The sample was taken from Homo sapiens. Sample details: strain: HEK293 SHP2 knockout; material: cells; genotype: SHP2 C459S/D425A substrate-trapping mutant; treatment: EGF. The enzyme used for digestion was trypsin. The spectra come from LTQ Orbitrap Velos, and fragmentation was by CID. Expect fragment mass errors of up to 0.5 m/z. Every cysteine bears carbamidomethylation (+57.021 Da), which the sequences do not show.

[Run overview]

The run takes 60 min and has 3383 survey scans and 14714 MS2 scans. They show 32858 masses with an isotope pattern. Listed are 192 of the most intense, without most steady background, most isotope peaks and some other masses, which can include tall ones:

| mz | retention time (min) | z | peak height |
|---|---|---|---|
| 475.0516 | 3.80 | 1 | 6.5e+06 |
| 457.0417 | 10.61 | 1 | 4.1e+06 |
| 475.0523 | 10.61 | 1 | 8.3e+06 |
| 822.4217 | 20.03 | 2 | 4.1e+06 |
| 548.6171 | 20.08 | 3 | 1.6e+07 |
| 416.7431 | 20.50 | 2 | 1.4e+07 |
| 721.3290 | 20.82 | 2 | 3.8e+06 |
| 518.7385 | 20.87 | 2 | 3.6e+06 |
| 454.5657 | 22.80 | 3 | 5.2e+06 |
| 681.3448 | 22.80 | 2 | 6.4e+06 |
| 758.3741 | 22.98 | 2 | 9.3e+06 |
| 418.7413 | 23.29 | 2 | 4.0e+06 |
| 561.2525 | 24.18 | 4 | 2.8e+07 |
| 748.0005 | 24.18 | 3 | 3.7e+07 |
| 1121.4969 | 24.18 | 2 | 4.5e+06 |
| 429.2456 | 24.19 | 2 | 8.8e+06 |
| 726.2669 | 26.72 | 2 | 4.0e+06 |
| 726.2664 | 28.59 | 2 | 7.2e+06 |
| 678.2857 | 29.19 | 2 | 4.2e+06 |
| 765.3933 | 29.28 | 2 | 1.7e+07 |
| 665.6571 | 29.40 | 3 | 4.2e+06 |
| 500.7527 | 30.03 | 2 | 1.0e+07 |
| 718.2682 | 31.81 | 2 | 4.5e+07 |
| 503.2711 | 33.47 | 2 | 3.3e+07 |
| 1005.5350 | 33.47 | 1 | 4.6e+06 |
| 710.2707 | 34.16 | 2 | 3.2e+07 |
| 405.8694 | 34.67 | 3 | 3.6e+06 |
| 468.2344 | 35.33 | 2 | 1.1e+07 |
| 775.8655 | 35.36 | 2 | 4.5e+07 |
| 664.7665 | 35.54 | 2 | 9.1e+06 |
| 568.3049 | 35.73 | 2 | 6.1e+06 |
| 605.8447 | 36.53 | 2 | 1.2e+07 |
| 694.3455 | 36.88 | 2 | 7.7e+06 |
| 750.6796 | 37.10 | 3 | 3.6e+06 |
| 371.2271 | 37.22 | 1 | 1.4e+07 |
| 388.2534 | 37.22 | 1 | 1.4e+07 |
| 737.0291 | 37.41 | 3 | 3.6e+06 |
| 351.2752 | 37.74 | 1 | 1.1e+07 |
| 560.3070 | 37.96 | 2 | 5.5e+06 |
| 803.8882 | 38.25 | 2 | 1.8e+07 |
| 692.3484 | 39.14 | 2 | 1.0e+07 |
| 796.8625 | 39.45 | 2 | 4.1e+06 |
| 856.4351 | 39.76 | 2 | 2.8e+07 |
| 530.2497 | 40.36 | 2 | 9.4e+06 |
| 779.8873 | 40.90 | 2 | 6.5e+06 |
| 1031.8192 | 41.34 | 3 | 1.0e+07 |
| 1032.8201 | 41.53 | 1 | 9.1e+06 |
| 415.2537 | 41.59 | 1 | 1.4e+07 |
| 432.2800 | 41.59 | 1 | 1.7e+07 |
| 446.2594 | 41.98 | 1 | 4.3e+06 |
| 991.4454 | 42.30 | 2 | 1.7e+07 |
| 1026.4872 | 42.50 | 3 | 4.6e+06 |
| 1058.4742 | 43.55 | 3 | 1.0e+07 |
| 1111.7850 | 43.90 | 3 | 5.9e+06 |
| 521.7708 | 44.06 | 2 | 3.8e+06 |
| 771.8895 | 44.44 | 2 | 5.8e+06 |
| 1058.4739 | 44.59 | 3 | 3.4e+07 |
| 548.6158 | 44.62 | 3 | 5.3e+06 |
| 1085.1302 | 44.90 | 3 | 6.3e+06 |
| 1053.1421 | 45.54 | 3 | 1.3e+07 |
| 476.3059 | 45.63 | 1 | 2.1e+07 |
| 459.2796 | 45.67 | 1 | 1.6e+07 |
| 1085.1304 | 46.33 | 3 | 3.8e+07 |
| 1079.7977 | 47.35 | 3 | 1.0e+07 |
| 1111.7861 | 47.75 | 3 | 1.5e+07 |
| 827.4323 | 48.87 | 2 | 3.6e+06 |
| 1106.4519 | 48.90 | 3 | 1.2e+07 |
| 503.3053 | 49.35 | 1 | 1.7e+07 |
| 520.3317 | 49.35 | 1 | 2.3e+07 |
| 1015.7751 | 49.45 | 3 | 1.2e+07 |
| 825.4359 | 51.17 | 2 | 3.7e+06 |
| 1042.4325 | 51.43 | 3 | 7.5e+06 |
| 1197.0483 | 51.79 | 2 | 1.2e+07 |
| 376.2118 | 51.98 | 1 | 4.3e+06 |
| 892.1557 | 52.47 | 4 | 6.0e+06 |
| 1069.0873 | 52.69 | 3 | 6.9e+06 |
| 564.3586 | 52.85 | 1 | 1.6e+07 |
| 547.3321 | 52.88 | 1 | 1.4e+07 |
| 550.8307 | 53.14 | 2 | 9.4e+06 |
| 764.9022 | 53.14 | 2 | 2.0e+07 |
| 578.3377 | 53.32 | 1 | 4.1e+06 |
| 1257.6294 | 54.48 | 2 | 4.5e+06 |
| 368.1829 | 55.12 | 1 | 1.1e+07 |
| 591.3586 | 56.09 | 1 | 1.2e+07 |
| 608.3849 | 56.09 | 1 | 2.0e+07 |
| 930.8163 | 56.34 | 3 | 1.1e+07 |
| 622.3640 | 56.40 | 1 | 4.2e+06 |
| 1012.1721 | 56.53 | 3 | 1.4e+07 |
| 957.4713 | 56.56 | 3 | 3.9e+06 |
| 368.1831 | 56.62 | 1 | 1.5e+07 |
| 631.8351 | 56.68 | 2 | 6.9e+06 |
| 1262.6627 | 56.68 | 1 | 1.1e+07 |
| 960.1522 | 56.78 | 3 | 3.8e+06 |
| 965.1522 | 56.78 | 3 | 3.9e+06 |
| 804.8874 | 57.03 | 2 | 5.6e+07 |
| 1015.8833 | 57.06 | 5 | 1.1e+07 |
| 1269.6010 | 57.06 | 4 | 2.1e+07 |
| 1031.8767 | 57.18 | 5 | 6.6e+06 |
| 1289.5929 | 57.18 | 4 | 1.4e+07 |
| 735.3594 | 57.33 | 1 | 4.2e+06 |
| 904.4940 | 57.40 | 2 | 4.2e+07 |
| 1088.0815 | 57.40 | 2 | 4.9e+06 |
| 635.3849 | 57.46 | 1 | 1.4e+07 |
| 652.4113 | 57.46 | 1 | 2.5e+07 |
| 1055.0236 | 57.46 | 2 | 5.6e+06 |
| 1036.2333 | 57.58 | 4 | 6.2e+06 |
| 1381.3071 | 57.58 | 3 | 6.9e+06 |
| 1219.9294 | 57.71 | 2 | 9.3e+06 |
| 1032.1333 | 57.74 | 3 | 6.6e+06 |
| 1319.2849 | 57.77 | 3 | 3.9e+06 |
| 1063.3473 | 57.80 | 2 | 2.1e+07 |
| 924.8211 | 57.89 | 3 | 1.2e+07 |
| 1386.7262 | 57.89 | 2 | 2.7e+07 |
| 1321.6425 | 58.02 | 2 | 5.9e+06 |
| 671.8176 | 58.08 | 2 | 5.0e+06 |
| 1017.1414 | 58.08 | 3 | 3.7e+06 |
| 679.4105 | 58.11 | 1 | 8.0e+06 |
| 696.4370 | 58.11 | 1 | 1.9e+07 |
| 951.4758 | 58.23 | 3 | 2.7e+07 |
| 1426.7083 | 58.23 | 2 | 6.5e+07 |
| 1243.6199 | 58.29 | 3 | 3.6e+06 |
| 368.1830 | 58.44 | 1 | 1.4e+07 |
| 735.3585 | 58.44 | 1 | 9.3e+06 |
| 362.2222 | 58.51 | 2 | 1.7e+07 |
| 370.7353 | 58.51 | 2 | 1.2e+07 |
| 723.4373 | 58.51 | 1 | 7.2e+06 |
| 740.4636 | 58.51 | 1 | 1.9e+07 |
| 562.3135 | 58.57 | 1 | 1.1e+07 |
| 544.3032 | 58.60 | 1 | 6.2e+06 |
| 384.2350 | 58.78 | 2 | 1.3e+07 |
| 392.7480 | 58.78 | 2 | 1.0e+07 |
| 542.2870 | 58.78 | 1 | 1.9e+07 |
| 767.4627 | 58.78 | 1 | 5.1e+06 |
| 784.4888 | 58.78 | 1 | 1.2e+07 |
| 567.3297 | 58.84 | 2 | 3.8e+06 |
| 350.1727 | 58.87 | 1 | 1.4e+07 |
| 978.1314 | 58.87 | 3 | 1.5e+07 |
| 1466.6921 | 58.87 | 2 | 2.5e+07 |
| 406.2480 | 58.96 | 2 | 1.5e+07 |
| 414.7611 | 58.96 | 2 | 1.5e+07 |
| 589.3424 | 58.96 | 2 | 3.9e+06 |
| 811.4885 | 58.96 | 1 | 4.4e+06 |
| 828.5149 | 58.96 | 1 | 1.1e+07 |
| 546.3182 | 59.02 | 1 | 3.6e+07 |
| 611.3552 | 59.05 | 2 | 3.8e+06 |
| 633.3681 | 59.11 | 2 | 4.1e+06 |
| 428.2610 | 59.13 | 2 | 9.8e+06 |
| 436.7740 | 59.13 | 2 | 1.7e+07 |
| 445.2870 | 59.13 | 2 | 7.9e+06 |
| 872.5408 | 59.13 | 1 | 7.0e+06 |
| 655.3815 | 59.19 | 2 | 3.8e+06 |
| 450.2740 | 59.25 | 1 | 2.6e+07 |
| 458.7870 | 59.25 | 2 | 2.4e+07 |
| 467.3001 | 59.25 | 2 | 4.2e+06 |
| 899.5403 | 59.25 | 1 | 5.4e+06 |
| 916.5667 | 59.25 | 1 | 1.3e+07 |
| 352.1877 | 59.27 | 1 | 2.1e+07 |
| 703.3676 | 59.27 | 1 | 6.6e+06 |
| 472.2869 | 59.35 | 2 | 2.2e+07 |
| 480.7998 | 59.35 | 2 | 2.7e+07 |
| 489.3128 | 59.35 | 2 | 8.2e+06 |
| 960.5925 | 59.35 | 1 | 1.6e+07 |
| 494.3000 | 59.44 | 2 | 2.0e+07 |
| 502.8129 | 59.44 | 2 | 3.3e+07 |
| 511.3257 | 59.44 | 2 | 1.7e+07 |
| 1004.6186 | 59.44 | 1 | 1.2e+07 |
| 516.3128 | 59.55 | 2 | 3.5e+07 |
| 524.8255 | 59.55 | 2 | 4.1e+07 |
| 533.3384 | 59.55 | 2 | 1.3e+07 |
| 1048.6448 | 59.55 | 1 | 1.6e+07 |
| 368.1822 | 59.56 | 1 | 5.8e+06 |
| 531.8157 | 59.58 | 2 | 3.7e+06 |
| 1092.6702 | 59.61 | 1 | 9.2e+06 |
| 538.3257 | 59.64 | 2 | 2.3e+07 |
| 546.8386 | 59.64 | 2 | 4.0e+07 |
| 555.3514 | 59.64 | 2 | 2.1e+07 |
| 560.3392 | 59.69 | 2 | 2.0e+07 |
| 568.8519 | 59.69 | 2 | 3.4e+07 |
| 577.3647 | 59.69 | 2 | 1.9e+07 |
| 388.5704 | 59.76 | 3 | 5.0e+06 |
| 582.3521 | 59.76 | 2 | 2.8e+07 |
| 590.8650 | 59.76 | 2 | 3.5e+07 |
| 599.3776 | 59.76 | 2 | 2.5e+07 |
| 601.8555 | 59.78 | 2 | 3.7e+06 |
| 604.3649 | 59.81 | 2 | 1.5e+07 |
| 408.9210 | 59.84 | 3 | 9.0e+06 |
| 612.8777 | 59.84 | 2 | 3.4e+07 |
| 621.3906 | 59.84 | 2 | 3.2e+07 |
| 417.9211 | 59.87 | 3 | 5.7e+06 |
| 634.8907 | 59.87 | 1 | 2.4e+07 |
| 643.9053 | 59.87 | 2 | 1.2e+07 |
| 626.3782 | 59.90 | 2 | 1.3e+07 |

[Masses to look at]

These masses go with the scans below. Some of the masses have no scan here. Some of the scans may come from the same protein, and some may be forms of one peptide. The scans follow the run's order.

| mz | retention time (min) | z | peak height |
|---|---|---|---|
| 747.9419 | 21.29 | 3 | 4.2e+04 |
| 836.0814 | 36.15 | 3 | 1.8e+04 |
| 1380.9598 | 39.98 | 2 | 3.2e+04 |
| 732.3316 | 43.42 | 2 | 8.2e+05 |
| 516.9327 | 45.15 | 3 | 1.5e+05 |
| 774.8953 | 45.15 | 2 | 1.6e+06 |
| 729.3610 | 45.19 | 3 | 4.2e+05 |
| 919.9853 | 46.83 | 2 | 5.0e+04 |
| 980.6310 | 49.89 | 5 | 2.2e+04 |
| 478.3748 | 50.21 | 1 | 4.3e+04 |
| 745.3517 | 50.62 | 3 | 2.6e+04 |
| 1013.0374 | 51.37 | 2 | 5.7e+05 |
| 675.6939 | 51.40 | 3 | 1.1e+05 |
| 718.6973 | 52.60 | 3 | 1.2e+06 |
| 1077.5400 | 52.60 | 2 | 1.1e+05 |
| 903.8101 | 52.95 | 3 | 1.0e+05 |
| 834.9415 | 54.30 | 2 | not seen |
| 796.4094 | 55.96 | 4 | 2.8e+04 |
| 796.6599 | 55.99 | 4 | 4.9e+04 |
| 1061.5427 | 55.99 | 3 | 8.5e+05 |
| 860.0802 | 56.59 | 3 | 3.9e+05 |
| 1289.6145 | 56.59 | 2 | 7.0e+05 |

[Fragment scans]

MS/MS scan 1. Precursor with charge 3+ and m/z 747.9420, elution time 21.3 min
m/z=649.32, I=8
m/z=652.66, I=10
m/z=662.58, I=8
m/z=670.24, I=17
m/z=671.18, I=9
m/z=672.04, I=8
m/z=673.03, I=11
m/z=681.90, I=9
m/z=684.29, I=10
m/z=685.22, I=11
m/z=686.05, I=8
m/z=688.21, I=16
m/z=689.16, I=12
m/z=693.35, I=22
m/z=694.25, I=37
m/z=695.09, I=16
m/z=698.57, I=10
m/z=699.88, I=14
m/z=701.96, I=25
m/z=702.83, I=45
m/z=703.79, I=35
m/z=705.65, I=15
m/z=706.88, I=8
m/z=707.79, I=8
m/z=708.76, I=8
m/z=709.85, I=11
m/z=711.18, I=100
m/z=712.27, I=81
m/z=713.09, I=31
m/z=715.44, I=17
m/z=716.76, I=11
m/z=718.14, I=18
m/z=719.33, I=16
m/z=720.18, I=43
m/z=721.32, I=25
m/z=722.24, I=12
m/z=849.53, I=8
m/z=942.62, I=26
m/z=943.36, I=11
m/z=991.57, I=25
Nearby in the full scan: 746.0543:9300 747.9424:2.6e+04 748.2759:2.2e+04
Ions assigned:
- y11^2, 699.88
- y16^2, 991.57
- b6-H2O, 711.18
- precursor-H3PO4^3, 715.44
Rank 1: M(ox)LGEDS(ph)DEEEEM(ox)DTSERK
Confidence in the match: possible
Other contenders: M(ox)LGEDSDEEEEM(ox)DTS(ph)ERK [unlikely]

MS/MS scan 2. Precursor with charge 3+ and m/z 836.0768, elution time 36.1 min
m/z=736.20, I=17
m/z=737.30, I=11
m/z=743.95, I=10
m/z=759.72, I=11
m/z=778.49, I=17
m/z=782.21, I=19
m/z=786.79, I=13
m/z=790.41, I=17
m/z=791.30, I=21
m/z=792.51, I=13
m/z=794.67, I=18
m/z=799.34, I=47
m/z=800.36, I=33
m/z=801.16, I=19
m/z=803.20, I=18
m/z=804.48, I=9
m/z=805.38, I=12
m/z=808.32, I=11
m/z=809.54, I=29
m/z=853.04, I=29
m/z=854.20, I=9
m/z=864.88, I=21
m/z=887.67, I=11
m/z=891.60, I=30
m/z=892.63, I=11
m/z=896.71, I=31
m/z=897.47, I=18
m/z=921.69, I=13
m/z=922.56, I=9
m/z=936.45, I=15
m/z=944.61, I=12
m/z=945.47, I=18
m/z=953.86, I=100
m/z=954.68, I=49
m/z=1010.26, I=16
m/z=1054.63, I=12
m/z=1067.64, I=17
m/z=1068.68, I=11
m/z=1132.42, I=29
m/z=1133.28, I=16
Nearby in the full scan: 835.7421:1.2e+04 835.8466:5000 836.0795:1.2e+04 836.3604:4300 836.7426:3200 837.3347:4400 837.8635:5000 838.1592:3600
Ions assigned:
- y10, 1067.64
- y14^2, 736.20
- y15^2 +M(ox), 809.54
- y16^2 +S, 853.04
- y17^2 +S, 896.71
- y18^2 +N(deam), 953.86
- b15^2, 791.30
- y10 isotope, 1068.68
Rank 1: LEEDIN(deam)SSM(ox)TNSTAASRPPVTLR
Confidence in the match: possible
Other contenders: LEEDINSSM(ox)TN(deam)STAASRPPVTLR [unlikely]; LEEDINSSM(ox)TNSTAASRPPVTLR with an M+1 precursor [unlikely]

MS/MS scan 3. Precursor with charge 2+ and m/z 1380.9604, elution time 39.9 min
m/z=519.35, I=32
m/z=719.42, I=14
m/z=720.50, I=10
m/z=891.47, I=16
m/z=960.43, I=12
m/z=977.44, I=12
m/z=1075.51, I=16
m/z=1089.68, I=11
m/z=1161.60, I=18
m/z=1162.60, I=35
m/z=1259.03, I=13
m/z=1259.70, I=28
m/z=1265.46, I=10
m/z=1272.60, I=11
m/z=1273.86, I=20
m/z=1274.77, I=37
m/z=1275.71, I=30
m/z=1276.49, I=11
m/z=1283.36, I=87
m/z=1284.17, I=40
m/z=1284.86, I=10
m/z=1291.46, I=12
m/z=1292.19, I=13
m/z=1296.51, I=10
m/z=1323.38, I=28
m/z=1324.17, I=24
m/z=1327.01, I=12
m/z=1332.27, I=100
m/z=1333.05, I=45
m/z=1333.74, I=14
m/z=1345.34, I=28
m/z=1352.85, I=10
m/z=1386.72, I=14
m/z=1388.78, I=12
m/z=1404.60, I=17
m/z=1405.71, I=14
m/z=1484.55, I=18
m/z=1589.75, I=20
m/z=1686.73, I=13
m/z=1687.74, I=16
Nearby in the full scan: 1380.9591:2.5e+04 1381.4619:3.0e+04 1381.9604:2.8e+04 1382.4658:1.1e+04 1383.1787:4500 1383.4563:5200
Ions assigned:
- y4, 519.35
- y6 +AE, 719.42
- y8 +GD, 891.47
- y15, 1686.73
- b7, 960.43
- b8 +D, 1075.51
- b10 +AI, 1259.70
- b11 +E, 1388.78
- y10-H3PO4, 1089.68
- y13-H3PO4, 1404.60
- y13-H2O, 1484.55
- y22-H3PO4^2, 1274.77
- b8-H3PO4, 977.44
- b10-H3PO4, 1161.60
- b22-H3PO4^2, 1259.03
- precursor-H3PO4^2, 1332.27
- y13-H3PO4 isotope, 1405.71
- y15 isotope, 1687.74
Rank 1: DHFYS(ph)DDDAIEADS(ph)EGDAEPCDK
Confidence in the match: likely
Other contenders: DHFY(ph)SDDDAIEADS(ph)EGDAEPCDK [unlikely]

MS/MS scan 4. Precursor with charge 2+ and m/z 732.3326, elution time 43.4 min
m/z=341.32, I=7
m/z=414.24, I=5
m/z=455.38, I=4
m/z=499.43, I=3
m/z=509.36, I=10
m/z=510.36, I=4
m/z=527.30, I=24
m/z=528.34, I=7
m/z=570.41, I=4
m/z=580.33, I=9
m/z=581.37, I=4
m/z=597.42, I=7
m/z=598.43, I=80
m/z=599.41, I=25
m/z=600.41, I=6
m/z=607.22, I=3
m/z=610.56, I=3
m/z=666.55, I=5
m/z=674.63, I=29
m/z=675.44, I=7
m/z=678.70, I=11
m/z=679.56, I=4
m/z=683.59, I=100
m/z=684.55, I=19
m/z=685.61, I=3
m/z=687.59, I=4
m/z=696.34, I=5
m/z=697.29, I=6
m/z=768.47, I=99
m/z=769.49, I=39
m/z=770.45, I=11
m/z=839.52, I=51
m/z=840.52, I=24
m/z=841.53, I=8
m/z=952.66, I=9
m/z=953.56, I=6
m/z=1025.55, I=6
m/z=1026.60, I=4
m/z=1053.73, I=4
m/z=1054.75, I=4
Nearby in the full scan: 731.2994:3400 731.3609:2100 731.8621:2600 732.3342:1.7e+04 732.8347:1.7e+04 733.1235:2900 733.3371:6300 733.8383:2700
Ions assigned:
- y3 +PPK, 341.32
- y4 +N, 455.38
- y5 +D, 570.41
- y7 +PT, 768.47
- y8 +A, 839.52
- y9 +L, 952.66
- y10 +T, 1053.73
- b6, 696.34
- b4-H3PO4, 414.24
- b5-H3PO4, 527.30
- b5-H2O, 607.22
- b6-H3PO4, 598.43
- b10-H3PO4, 1025.55
- a5, 597.42
- precursor-H3PO4^2, 683.59
- b5-H3PO4 isotope, 528.34
- b6-H3PO4 isotope, 599.41
- y7 isotope, 769.49
- y8 isotope, 840.52
- y9 isotope, 953.56
- b10-H3PO4 isotope, 1026.60
Rank 1: GS(ph)WTLAPTDNPPK
Confidence in the match: likely
Other contenders: GSWT(ph)LAPTDNPPK [unlikely]

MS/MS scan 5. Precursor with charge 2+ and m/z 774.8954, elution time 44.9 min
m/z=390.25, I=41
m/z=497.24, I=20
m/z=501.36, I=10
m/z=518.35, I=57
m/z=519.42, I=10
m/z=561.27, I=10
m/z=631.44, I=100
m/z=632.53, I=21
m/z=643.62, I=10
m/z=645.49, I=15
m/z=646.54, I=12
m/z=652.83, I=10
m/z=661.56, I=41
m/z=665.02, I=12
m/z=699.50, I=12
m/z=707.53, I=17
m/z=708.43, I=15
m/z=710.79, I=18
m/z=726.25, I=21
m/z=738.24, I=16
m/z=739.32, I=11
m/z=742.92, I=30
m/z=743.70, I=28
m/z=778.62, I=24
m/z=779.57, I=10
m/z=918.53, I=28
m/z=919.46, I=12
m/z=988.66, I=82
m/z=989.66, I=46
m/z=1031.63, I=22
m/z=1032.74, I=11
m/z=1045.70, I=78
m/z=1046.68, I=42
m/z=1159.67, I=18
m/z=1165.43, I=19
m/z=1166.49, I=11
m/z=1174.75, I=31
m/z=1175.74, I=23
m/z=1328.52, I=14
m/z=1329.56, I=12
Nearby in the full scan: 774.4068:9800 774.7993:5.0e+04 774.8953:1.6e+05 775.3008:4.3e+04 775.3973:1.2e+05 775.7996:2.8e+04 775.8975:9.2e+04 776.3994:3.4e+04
Ions assigned:
- y3 +SQR, 390.25
- y4 +Q, 518.35
- y5 +L, 631.44
- y6 +F, 778.62
- y8 +PL, 988.66
- y9 +G, 1045.70
- y10 +E, 1174.75
- y11^2 +M(ox), 661.56
- b6, 561.27
- b9 +PLF, 918.53
- b10 +L, 1031.63
- b11 +Q, 1159.67
- y4-NH3, 501.36
- y4 isotope, 519.42
- y5 isotope, 632.53
- y6 isotope, 779.57
- b9 isotope, 919.46
- y8 isotope, 989.66
- b10 isotope, 1032.74
- y9 isotope, 1046.68
- y10 isotope, 1175.74
Rank 1: GAVM(ox)EGPLFLQSQR
Confidence in the match: confident

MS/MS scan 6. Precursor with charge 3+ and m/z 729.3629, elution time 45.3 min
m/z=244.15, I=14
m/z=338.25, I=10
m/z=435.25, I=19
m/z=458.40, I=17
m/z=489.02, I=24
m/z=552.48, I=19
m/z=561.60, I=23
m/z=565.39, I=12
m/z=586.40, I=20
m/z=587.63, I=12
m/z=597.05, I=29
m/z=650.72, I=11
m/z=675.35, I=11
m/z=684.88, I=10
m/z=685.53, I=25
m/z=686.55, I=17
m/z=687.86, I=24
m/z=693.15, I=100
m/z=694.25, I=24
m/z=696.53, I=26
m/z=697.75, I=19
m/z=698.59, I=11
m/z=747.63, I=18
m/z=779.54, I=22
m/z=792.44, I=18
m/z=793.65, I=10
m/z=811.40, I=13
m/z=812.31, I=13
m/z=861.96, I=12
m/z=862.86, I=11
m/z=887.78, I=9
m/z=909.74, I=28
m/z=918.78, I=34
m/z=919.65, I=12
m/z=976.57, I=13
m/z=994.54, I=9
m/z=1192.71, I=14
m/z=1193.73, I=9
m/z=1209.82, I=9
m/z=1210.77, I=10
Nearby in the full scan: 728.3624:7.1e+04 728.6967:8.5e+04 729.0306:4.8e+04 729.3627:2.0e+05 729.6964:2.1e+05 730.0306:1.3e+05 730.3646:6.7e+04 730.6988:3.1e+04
Ions assigned: none made
Rank 1: unassigned

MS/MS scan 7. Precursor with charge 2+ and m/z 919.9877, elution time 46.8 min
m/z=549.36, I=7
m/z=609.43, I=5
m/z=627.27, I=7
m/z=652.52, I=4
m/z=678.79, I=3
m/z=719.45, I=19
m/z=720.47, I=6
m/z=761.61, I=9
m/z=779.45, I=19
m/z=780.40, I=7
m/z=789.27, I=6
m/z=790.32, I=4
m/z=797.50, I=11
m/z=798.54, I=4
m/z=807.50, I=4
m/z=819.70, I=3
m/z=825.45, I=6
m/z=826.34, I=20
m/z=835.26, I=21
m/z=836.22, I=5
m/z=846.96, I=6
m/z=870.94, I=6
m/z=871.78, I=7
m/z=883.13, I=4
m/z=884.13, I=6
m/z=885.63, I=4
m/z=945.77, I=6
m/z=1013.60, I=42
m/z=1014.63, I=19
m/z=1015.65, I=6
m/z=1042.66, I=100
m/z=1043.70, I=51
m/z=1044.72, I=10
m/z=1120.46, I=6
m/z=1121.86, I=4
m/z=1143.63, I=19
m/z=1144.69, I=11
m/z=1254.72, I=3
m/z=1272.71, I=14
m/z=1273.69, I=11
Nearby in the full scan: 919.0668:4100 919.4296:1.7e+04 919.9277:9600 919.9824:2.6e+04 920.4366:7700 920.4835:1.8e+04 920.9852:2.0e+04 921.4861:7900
Ions assigned:
- y7, 719.45
- y10 +PPE, 1042.66
- y11 +T, 1143.63
- y12 +E, 1272.71
- y16^2, 835.26
- b8, 797.50
- y12-H2O, 1254.72
- b6-H2O, 549.36
- b8-H2O, 779.45
- y7 isotope, 720.47
- b8-H2O isotope, 780.40
- b8 isotope, 798.54
- y10 isotope, 1043.70
- y11 isotope, 1144.69
- y12 isotope, 1273.69
Rank 1: VAPVTVETPPEPGATAFR
Confidence in the match: probable

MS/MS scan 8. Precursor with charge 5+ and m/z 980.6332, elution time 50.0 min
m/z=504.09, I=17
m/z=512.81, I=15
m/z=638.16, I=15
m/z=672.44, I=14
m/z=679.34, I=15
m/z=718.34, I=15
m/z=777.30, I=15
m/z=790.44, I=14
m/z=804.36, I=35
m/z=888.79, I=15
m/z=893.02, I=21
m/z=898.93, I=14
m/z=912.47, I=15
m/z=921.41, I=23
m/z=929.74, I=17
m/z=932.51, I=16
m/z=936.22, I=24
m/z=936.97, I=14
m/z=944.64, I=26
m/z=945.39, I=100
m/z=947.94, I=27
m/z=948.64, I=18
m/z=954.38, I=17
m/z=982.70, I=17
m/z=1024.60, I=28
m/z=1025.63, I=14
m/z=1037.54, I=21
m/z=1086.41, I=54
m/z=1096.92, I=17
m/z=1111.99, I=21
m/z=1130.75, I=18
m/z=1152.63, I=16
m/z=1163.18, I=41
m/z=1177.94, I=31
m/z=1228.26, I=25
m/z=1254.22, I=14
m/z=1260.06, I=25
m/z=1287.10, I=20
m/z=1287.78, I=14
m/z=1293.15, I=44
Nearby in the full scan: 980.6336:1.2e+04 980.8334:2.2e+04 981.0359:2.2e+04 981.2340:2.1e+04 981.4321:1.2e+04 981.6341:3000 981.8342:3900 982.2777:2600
Ions assigned: none made
Rank 1: no peptide assigned

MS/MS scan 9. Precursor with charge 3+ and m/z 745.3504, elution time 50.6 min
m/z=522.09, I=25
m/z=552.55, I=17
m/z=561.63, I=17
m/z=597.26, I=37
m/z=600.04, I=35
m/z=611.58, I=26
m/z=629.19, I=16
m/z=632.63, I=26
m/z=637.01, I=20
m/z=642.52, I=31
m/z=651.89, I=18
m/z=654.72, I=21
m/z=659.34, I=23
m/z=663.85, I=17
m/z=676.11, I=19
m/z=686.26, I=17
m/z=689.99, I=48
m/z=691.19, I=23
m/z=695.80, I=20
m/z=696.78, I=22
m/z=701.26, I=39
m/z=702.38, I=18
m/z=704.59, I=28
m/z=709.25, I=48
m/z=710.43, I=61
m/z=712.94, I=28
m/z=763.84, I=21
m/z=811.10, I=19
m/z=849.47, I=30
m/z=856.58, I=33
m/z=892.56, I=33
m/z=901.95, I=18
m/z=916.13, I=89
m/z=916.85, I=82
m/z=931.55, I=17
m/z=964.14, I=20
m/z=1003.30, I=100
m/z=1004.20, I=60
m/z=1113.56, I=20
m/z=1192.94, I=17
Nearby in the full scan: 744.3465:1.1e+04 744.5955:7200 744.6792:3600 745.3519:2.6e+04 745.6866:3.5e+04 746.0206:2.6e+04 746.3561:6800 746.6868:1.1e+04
Ions assigned:
- y4, 629.19
- y8, 1113.56
- y13^2, 763.84
- y16^2 +AAD, 892.56
- b12^2, 561.63
- b13^2 +A, 597.26
- b14^2 +W, 689.99
- y5-H3PO4, 659.34
- b12-H2O^2, 552.55
- y6 or y15^2, 856.58
- precursor-H3PO4^3, 712.94
Rank 1: SHLLAADAPSSAAWVQT(ph)LCR
Confidence in the match: probable

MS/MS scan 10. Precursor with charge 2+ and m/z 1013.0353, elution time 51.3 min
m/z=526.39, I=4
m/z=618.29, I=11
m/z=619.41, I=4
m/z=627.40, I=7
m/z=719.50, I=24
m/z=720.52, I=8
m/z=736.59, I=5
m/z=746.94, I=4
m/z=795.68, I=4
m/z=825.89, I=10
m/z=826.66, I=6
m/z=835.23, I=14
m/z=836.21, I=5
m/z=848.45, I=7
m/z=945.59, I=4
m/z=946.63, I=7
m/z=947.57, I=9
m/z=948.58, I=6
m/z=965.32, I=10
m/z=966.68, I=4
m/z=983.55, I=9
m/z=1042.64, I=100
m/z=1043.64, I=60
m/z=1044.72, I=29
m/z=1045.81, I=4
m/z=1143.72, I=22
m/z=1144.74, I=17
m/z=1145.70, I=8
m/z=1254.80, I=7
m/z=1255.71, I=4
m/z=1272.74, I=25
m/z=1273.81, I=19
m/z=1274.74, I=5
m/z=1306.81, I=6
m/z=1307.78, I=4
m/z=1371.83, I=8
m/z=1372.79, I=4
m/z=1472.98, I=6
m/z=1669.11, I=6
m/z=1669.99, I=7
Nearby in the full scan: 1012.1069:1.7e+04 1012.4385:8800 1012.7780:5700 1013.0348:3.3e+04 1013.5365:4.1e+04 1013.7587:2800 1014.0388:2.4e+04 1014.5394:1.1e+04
Relative to scan 7, the neutral mass is about 186.10 Da heavier. Shared peaks include scan 7's y7, y10, y11, y12 and y16^2. Shifted by that mass: that scan's b8 to 983.55 (b10 here).
Ions assigned:
- y7, 719.50
- y8 +E, 848.45
- y9 +P, 945.59
- y10 +P, 1042.64
- y11 +T, 1143.72
- y12 +E, 1272.74
- y13 +V, 1371.83
- y14 +T, 1472.98
- y16 +PV, 1669.11
- y16^2, 835.23
- b10, 983.55
- b13 +PPE, 1306.81
- y12-H2O, 1254.80
- y7 isotope, 720.52
- y10 isotope, 1043.64
- y11 isotope, 1144.74
- y12 isotope, 1273.81
- b13 isotope, 1307.78
- y13 isotope, 1372.79
- y16 isotope, 1669.99
Rank 1: VSVAPVTVETPPEPGATAFR
Confidence in the match: probable

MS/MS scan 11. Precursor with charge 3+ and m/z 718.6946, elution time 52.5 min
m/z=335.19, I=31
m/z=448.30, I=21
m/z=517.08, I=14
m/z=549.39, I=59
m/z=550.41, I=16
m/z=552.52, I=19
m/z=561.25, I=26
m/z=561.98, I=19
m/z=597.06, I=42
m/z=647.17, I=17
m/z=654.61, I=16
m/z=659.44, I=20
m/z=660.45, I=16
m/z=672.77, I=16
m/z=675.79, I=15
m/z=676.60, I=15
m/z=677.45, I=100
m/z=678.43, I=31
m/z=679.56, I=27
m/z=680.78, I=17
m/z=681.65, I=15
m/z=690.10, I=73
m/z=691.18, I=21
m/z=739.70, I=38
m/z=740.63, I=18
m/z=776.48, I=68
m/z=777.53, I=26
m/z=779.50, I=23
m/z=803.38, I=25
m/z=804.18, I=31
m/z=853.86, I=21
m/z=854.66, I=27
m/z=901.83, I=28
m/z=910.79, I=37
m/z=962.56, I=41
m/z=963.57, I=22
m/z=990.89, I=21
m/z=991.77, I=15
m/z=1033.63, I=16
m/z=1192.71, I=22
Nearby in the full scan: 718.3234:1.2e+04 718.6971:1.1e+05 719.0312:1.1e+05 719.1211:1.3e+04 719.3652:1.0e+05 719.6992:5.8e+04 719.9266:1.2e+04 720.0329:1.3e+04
Relative to scan 9, the neutral mass is about 79.97 Da lighter. The peaks in common include that scan's b12^2, b13^2 and b14^2. Shifted by that mass: scan 9's y4 to 549.39, y8 to 1033.63.
Ions assigned:
- y2 +CR, 335.19
- y3 +L, 448.30
- y4 +T, 549.39
- y5 +Q, 677.45
- y6 +V, 776.48
- y7 +W, 962.56
- y8 +A, 1033.63
- b8, 779.50
- b12^2, 561.25
- b13 +A, 1192.71
- b13^2, 597.06
- b14^2 +W, 690.10
- b15^2 +V, 739.70
- b16^2 +Q, 803.38
- b17^2 +T, 853.86
- b18^2 +L, 910.79
- b19^2 +C, 990.89
- y5-H2O, 659.44
- b12-H2O^2, 552.52
- y4 isotope, 550.41
- y5 isotope, 678.43
- y6 isotope, 777.53
Rank 1: SHLLAADAPSSAAWVQTLCR
Confidence in the match: confident

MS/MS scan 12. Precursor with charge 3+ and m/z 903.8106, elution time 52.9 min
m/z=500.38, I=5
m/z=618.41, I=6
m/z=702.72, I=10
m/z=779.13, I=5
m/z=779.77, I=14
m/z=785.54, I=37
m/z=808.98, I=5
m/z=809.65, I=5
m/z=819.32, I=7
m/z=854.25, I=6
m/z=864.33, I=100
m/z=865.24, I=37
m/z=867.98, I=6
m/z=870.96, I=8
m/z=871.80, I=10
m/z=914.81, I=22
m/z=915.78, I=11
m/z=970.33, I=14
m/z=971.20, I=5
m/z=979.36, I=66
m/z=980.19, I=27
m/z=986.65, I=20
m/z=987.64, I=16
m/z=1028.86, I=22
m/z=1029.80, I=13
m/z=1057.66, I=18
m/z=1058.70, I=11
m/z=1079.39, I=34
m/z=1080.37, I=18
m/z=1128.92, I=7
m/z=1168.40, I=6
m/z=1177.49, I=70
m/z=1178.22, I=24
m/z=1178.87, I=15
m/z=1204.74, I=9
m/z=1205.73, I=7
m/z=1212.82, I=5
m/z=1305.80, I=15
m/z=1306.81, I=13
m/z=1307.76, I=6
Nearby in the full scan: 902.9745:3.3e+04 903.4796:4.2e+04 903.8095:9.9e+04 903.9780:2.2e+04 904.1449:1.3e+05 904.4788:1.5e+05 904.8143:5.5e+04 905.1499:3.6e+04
Ions assigned:
- y16^2, 864.33
- y17^2 +T, 914.81
- y18^2 +E, 979.36
- y19^2 +V, 1028.86
- y20^2 +T, 1079.39
- y21^2 +V, 1128.92
- y22^3 +P, 785.54
- y23^2 +A, 1212.82
- y25^2 +SV, 1305.80
- y25^3, 870.96
- y13^2 or b14^2, 702.72
- b12 or y22^2, 1177.49
Rank 1: VSVAPVTVETPPEPGATAFRLDTAQR
Confidence in the match: confident

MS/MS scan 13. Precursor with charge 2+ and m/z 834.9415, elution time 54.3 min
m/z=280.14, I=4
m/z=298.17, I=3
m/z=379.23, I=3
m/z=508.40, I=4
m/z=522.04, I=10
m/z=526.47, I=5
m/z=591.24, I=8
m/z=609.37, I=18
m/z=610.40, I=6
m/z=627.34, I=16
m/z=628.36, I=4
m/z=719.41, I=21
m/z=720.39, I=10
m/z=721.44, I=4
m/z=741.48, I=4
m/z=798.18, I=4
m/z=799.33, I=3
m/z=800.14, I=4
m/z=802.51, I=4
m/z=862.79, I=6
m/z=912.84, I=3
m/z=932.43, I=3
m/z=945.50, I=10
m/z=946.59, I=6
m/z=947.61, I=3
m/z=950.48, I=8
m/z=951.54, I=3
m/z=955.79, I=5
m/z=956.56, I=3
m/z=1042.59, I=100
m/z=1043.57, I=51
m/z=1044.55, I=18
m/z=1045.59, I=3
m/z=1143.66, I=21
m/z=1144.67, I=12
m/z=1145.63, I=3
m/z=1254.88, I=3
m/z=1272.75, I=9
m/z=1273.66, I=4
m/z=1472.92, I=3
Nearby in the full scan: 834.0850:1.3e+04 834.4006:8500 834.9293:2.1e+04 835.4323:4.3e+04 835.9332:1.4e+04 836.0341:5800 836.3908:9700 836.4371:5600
Against scan 7, this peptide measures about 170.09 Da lighter. Recurring here: scan 7's y7, y10, y11 and y12. Shifted by that mass: scan 7's b8 to 627.34 (b6 here).
Ions assigned:
- y7, 719.41
- y9 +PE, 945.50
- y10 +P, 1042.59
- y10^2, 522.04
- y11 +T, 1143.66
- y12 +E, 1272.75
- y14 +TV, 1472.92
- b3 +PVT, 298.17
- b5 +VE, 526.47
- b6 +T, 627.34
- b9 +PPE, 950.48
- b3-H2O, 280.14
- b4-H2O, 379.23
- b5-H2O, 508.40
- b6-H2O, 609.37
- b9-H2O, 932.43
- b6-H2O isotope, 610.40
- b6 isotope, 628.36
- y7 isotope, 720.39
- y9 isotope, 946.59
- b9 isotope, 951.54
- y10 isotope, 1043.57
- y11 isotope, 1144.67
- y12 isotope, 1273.66
Rank 1: PVTVETPPEPGATAFR
Confidence in the match: probable

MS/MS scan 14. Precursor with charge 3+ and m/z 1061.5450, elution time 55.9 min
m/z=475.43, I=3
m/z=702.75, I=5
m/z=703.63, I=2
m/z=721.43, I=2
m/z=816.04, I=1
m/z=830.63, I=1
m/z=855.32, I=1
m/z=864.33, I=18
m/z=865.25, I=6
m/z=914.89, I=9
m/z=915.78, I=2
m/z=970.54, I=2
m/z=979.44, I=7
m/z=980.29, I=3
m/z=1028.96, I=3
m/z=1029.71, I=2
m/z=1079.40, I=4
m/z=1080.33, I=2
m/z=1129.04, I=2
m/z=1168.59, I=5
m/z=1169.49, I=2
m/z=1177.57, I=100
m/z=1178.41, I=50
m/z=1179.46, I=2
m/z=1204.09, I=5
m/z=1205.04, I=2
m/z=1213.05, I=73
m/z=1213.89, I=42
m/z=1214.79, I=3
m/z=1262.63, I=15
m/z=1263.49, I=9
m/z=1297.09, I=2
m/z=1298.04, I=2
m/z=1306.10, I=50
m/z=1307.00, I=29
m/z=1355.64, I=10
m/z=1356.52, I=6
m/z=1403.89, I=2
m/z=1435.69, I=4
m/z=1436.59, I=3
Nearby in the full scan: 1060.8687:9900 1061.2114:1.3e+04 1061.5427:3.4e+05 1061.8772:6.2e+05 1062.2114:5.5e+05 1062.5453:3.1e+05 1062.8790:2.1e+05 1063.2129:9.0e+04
Relative to scan 12, this peptide measures about 473.20 Da heavier. Shared peaks include scan 12's y16^2, y17^2, y18^2, y19^2, y20^2, y23^2 and y25^2.
Ions assigned:
- y4, 475.43
- y16^2, 864.33
- y17^2 +T, 914.89
- y18^2 +E, 979.44
- y19^2 +V, 1028.96
- y20^2 +T, 1079.40
- y22^2 +PV, 1177.57
- y23^2 +A, 1213.05
- y24^2 +V, 1262.63
- y25^2 +S, 1306.10
- y27^2 +CV, 1435.69
- b13, 1355.64
- b13 isotope, 1356.52
Rank 1: LAECVSVAPVTVETPPEPGATAFRLDTAQR
Confidence in the match: confident

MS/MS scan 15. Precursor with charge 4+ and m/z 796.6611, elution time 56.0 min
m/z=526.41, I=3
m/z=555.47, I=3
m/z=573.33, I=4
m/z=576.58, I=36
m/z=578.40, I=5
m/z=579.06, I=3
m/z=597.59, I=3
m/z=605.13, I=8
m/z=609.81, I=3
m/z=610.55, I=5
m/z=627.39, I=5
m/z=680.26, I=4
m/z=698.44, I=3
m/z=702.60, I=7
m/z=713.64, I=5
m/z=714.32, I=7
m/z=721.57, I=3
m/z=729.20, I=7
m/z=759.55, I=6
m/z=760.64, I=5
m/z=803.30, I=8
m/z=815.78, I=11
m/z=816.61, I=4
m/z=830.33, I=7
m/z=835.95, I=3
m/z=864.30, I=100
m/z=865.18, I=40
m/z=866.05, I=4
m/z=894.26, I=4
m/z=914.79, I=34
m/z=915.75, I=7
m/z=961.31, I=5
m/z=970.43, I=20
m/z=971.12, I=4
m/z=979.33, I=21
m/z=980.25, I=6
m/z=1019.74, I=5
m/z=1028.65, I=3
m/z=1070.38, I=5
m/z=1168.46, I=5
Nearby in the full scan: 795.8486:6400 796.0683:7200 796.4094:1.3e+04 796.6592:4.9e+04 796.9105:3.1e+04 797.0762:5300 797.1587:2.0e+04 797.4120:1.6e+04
Ions assigned:
- y15^2, 815.78
- y16^2 +P, 864.30
- y16^3, 576.58
- y17^2 +T, 914.79
- y18^2 +E, 979.33
- y19^2 +V, 1028.65
- b7, 759.55
- b8 +A, 830.33
- y18-NH3^2 or y18-H2O^2, 970.43
Rank 1: LAECVSVAPVTVETPPEPGATAFRLDTAQR with an M+1 precursor
Confidence in the match: probable

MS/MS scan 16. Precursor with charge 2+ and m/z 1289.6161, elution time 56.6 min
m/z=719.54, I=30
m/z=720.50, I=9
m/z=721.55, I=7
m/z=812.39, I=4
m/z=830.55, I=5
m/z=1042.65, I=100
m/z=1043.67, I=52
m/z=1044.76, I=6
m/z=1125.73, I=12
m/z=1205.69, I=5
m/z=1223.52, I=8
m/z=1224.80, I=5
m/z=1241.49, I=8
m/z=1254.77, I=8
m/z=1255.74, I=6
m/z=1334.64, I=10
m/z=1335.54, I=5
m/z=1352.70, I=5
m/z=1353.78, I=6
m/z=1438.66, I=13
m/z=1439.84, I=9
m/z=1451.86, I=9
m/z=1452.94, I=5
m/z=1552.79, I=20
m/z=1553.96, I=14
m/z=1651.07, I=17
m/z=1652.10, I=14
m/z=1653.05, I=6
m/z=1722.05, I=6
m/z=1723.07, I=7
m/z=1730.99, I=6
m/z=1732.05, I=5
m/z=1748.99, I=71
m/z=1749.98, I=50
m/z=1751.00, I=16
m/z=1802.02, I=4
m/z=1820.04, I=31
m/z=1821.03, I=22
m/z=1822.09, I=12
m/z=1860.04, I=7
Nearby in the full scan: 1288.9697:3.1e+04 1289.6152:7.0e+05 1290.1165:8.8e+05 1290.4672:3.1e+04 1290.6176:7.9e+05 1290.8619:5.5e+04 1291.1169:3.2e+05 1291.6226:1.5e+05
Compared with scan 10, this peptide measures about 553.16 Da heavier. The peaks in common include scan 10's y7 and y10. Moved by the same mass: scan 10's b13 to 1860.04 (b17 here).
Ions assigned:
- y7, 719.54
- y10 +PPE, 1042.65
- y12 +ET(ph), 1352.70
- y13 +V, 1451.86
- y14 +T, 1552.79
- y16 +PV, 1748.99
- y17 +A, 1820.04
- b17, 1860.04
- y11-H3PO4, 1125.73
- y11-H2O, 1205.69
- y12-H3PO4, 1254.77
- y12-H2O, 1334.64
- y13-H3PO4, 1353.78
- y16-H3PO4, 1651.07
- y17-H3PO4, 1722.05
- y17-H2O, 1802.02
- y7 isotope, 720.50
- y10 isotope, 1043.67
- y12-H3PO4 isotope, 1255.74
- y12-H2O isotope, 1335.54
- y13 isotope, 1452.94
- y16-H3PO4 isotope, 1652.10
- y17-H3PO4 isotope, 1723.07
- y16 isotope, 1749.98
Rank 1: LAECVSVAPVTVET(ph)PPEPGATAFR
Confidence in the match: probable

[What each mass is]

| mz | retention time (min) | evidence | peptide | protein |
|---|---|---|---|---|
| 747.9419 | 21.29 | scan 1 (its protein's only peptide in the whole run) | M(ox)LGEDS(ph)DEEEEM(ox)DTSERK (only a guess) | SLC4A1AP, if the peptide is right (rests on one peptide) |
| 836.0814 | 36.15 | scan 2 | LEEDIN(deam)SSM(ox)TNSTAASRPPVTLR (uncertain) | PCBP1, if the peptide is right |
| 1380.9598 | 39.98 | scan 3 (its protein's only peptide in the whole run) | DHFYS(ph)DDDAIEADS(ph)EGDAEPCDK (site uncertain) | RRP15 (rests on one peptide) |
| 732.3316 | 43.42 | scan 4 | GS(ph)WTLAPTDNPPK (site uncertain) | DOK1 |
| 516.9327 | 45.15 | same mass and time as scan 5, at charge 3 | GAVM(ox)EGPLFLQSQR | DOK1 |
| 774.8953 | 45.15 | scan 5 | GAVM(ox)EGPLFLQSQR | DOK1 |
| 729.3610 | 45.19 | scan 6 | no label | - |
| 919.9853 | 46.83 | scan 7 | VAPVTVETPPEPGATAFR | DOK1 |
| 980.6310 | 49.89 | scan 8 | no label | - |
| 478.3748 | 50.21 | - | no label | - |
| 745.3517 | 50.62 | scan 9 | SHLLAADAPSSAAWVQT(ph)LCR | DOK1 |
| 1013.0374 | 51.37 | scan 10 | VSVAPVTVETPPEPGATAFR | DOK1 |
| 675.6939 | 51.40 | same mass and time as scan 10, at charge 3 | VSVAPVTVETPPEPGATAFR | DOK1 |
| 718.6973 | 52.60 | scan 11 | SHLLAADAPSSAAWVQTLCR | DOK1 |
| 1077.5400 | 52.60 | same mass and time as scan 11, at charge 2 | SHLLAADAPSSAAWVQTLCR | DOK1 |
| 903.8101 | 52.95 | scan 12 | VSVAPVTVETPPEPGATAFRLDTAQR | DOK1 |
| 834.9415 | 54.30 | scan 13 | PVTVETPPEPGATAFR | DOK1 |
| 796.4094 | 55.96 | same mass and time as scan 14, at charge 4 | LAECVSVAPVTVETPPEPGATAFRLDTAQR | DOK1 |
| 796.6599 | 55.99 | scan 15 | LAECVSVAPVTVETPPEPGATAFRLDTAQR with an M+1 precursor | DOK1 |
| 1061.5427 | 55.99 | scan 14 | LAECVSVAPVTVETPPEPGATAFRLDTAQR | DOK1 |
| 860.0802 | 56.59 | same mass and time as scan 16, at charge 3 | LAECVSVAPVTVET(ph)PPEPGATAFR | DOK1 |
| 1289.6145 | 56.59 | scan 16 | LAECVSVAPVTVET(ph)PPEPGATAFR | DOK1 |

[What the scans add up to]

- Scans 4, 5, 7, 9, 10, 11, 12, 13, 14, 15 and 16: 9 peptides of Docking protein 1 (DOK1, Q99704). These scans cover residues 3-16, 67-116 and 122-134 of its 481 residues.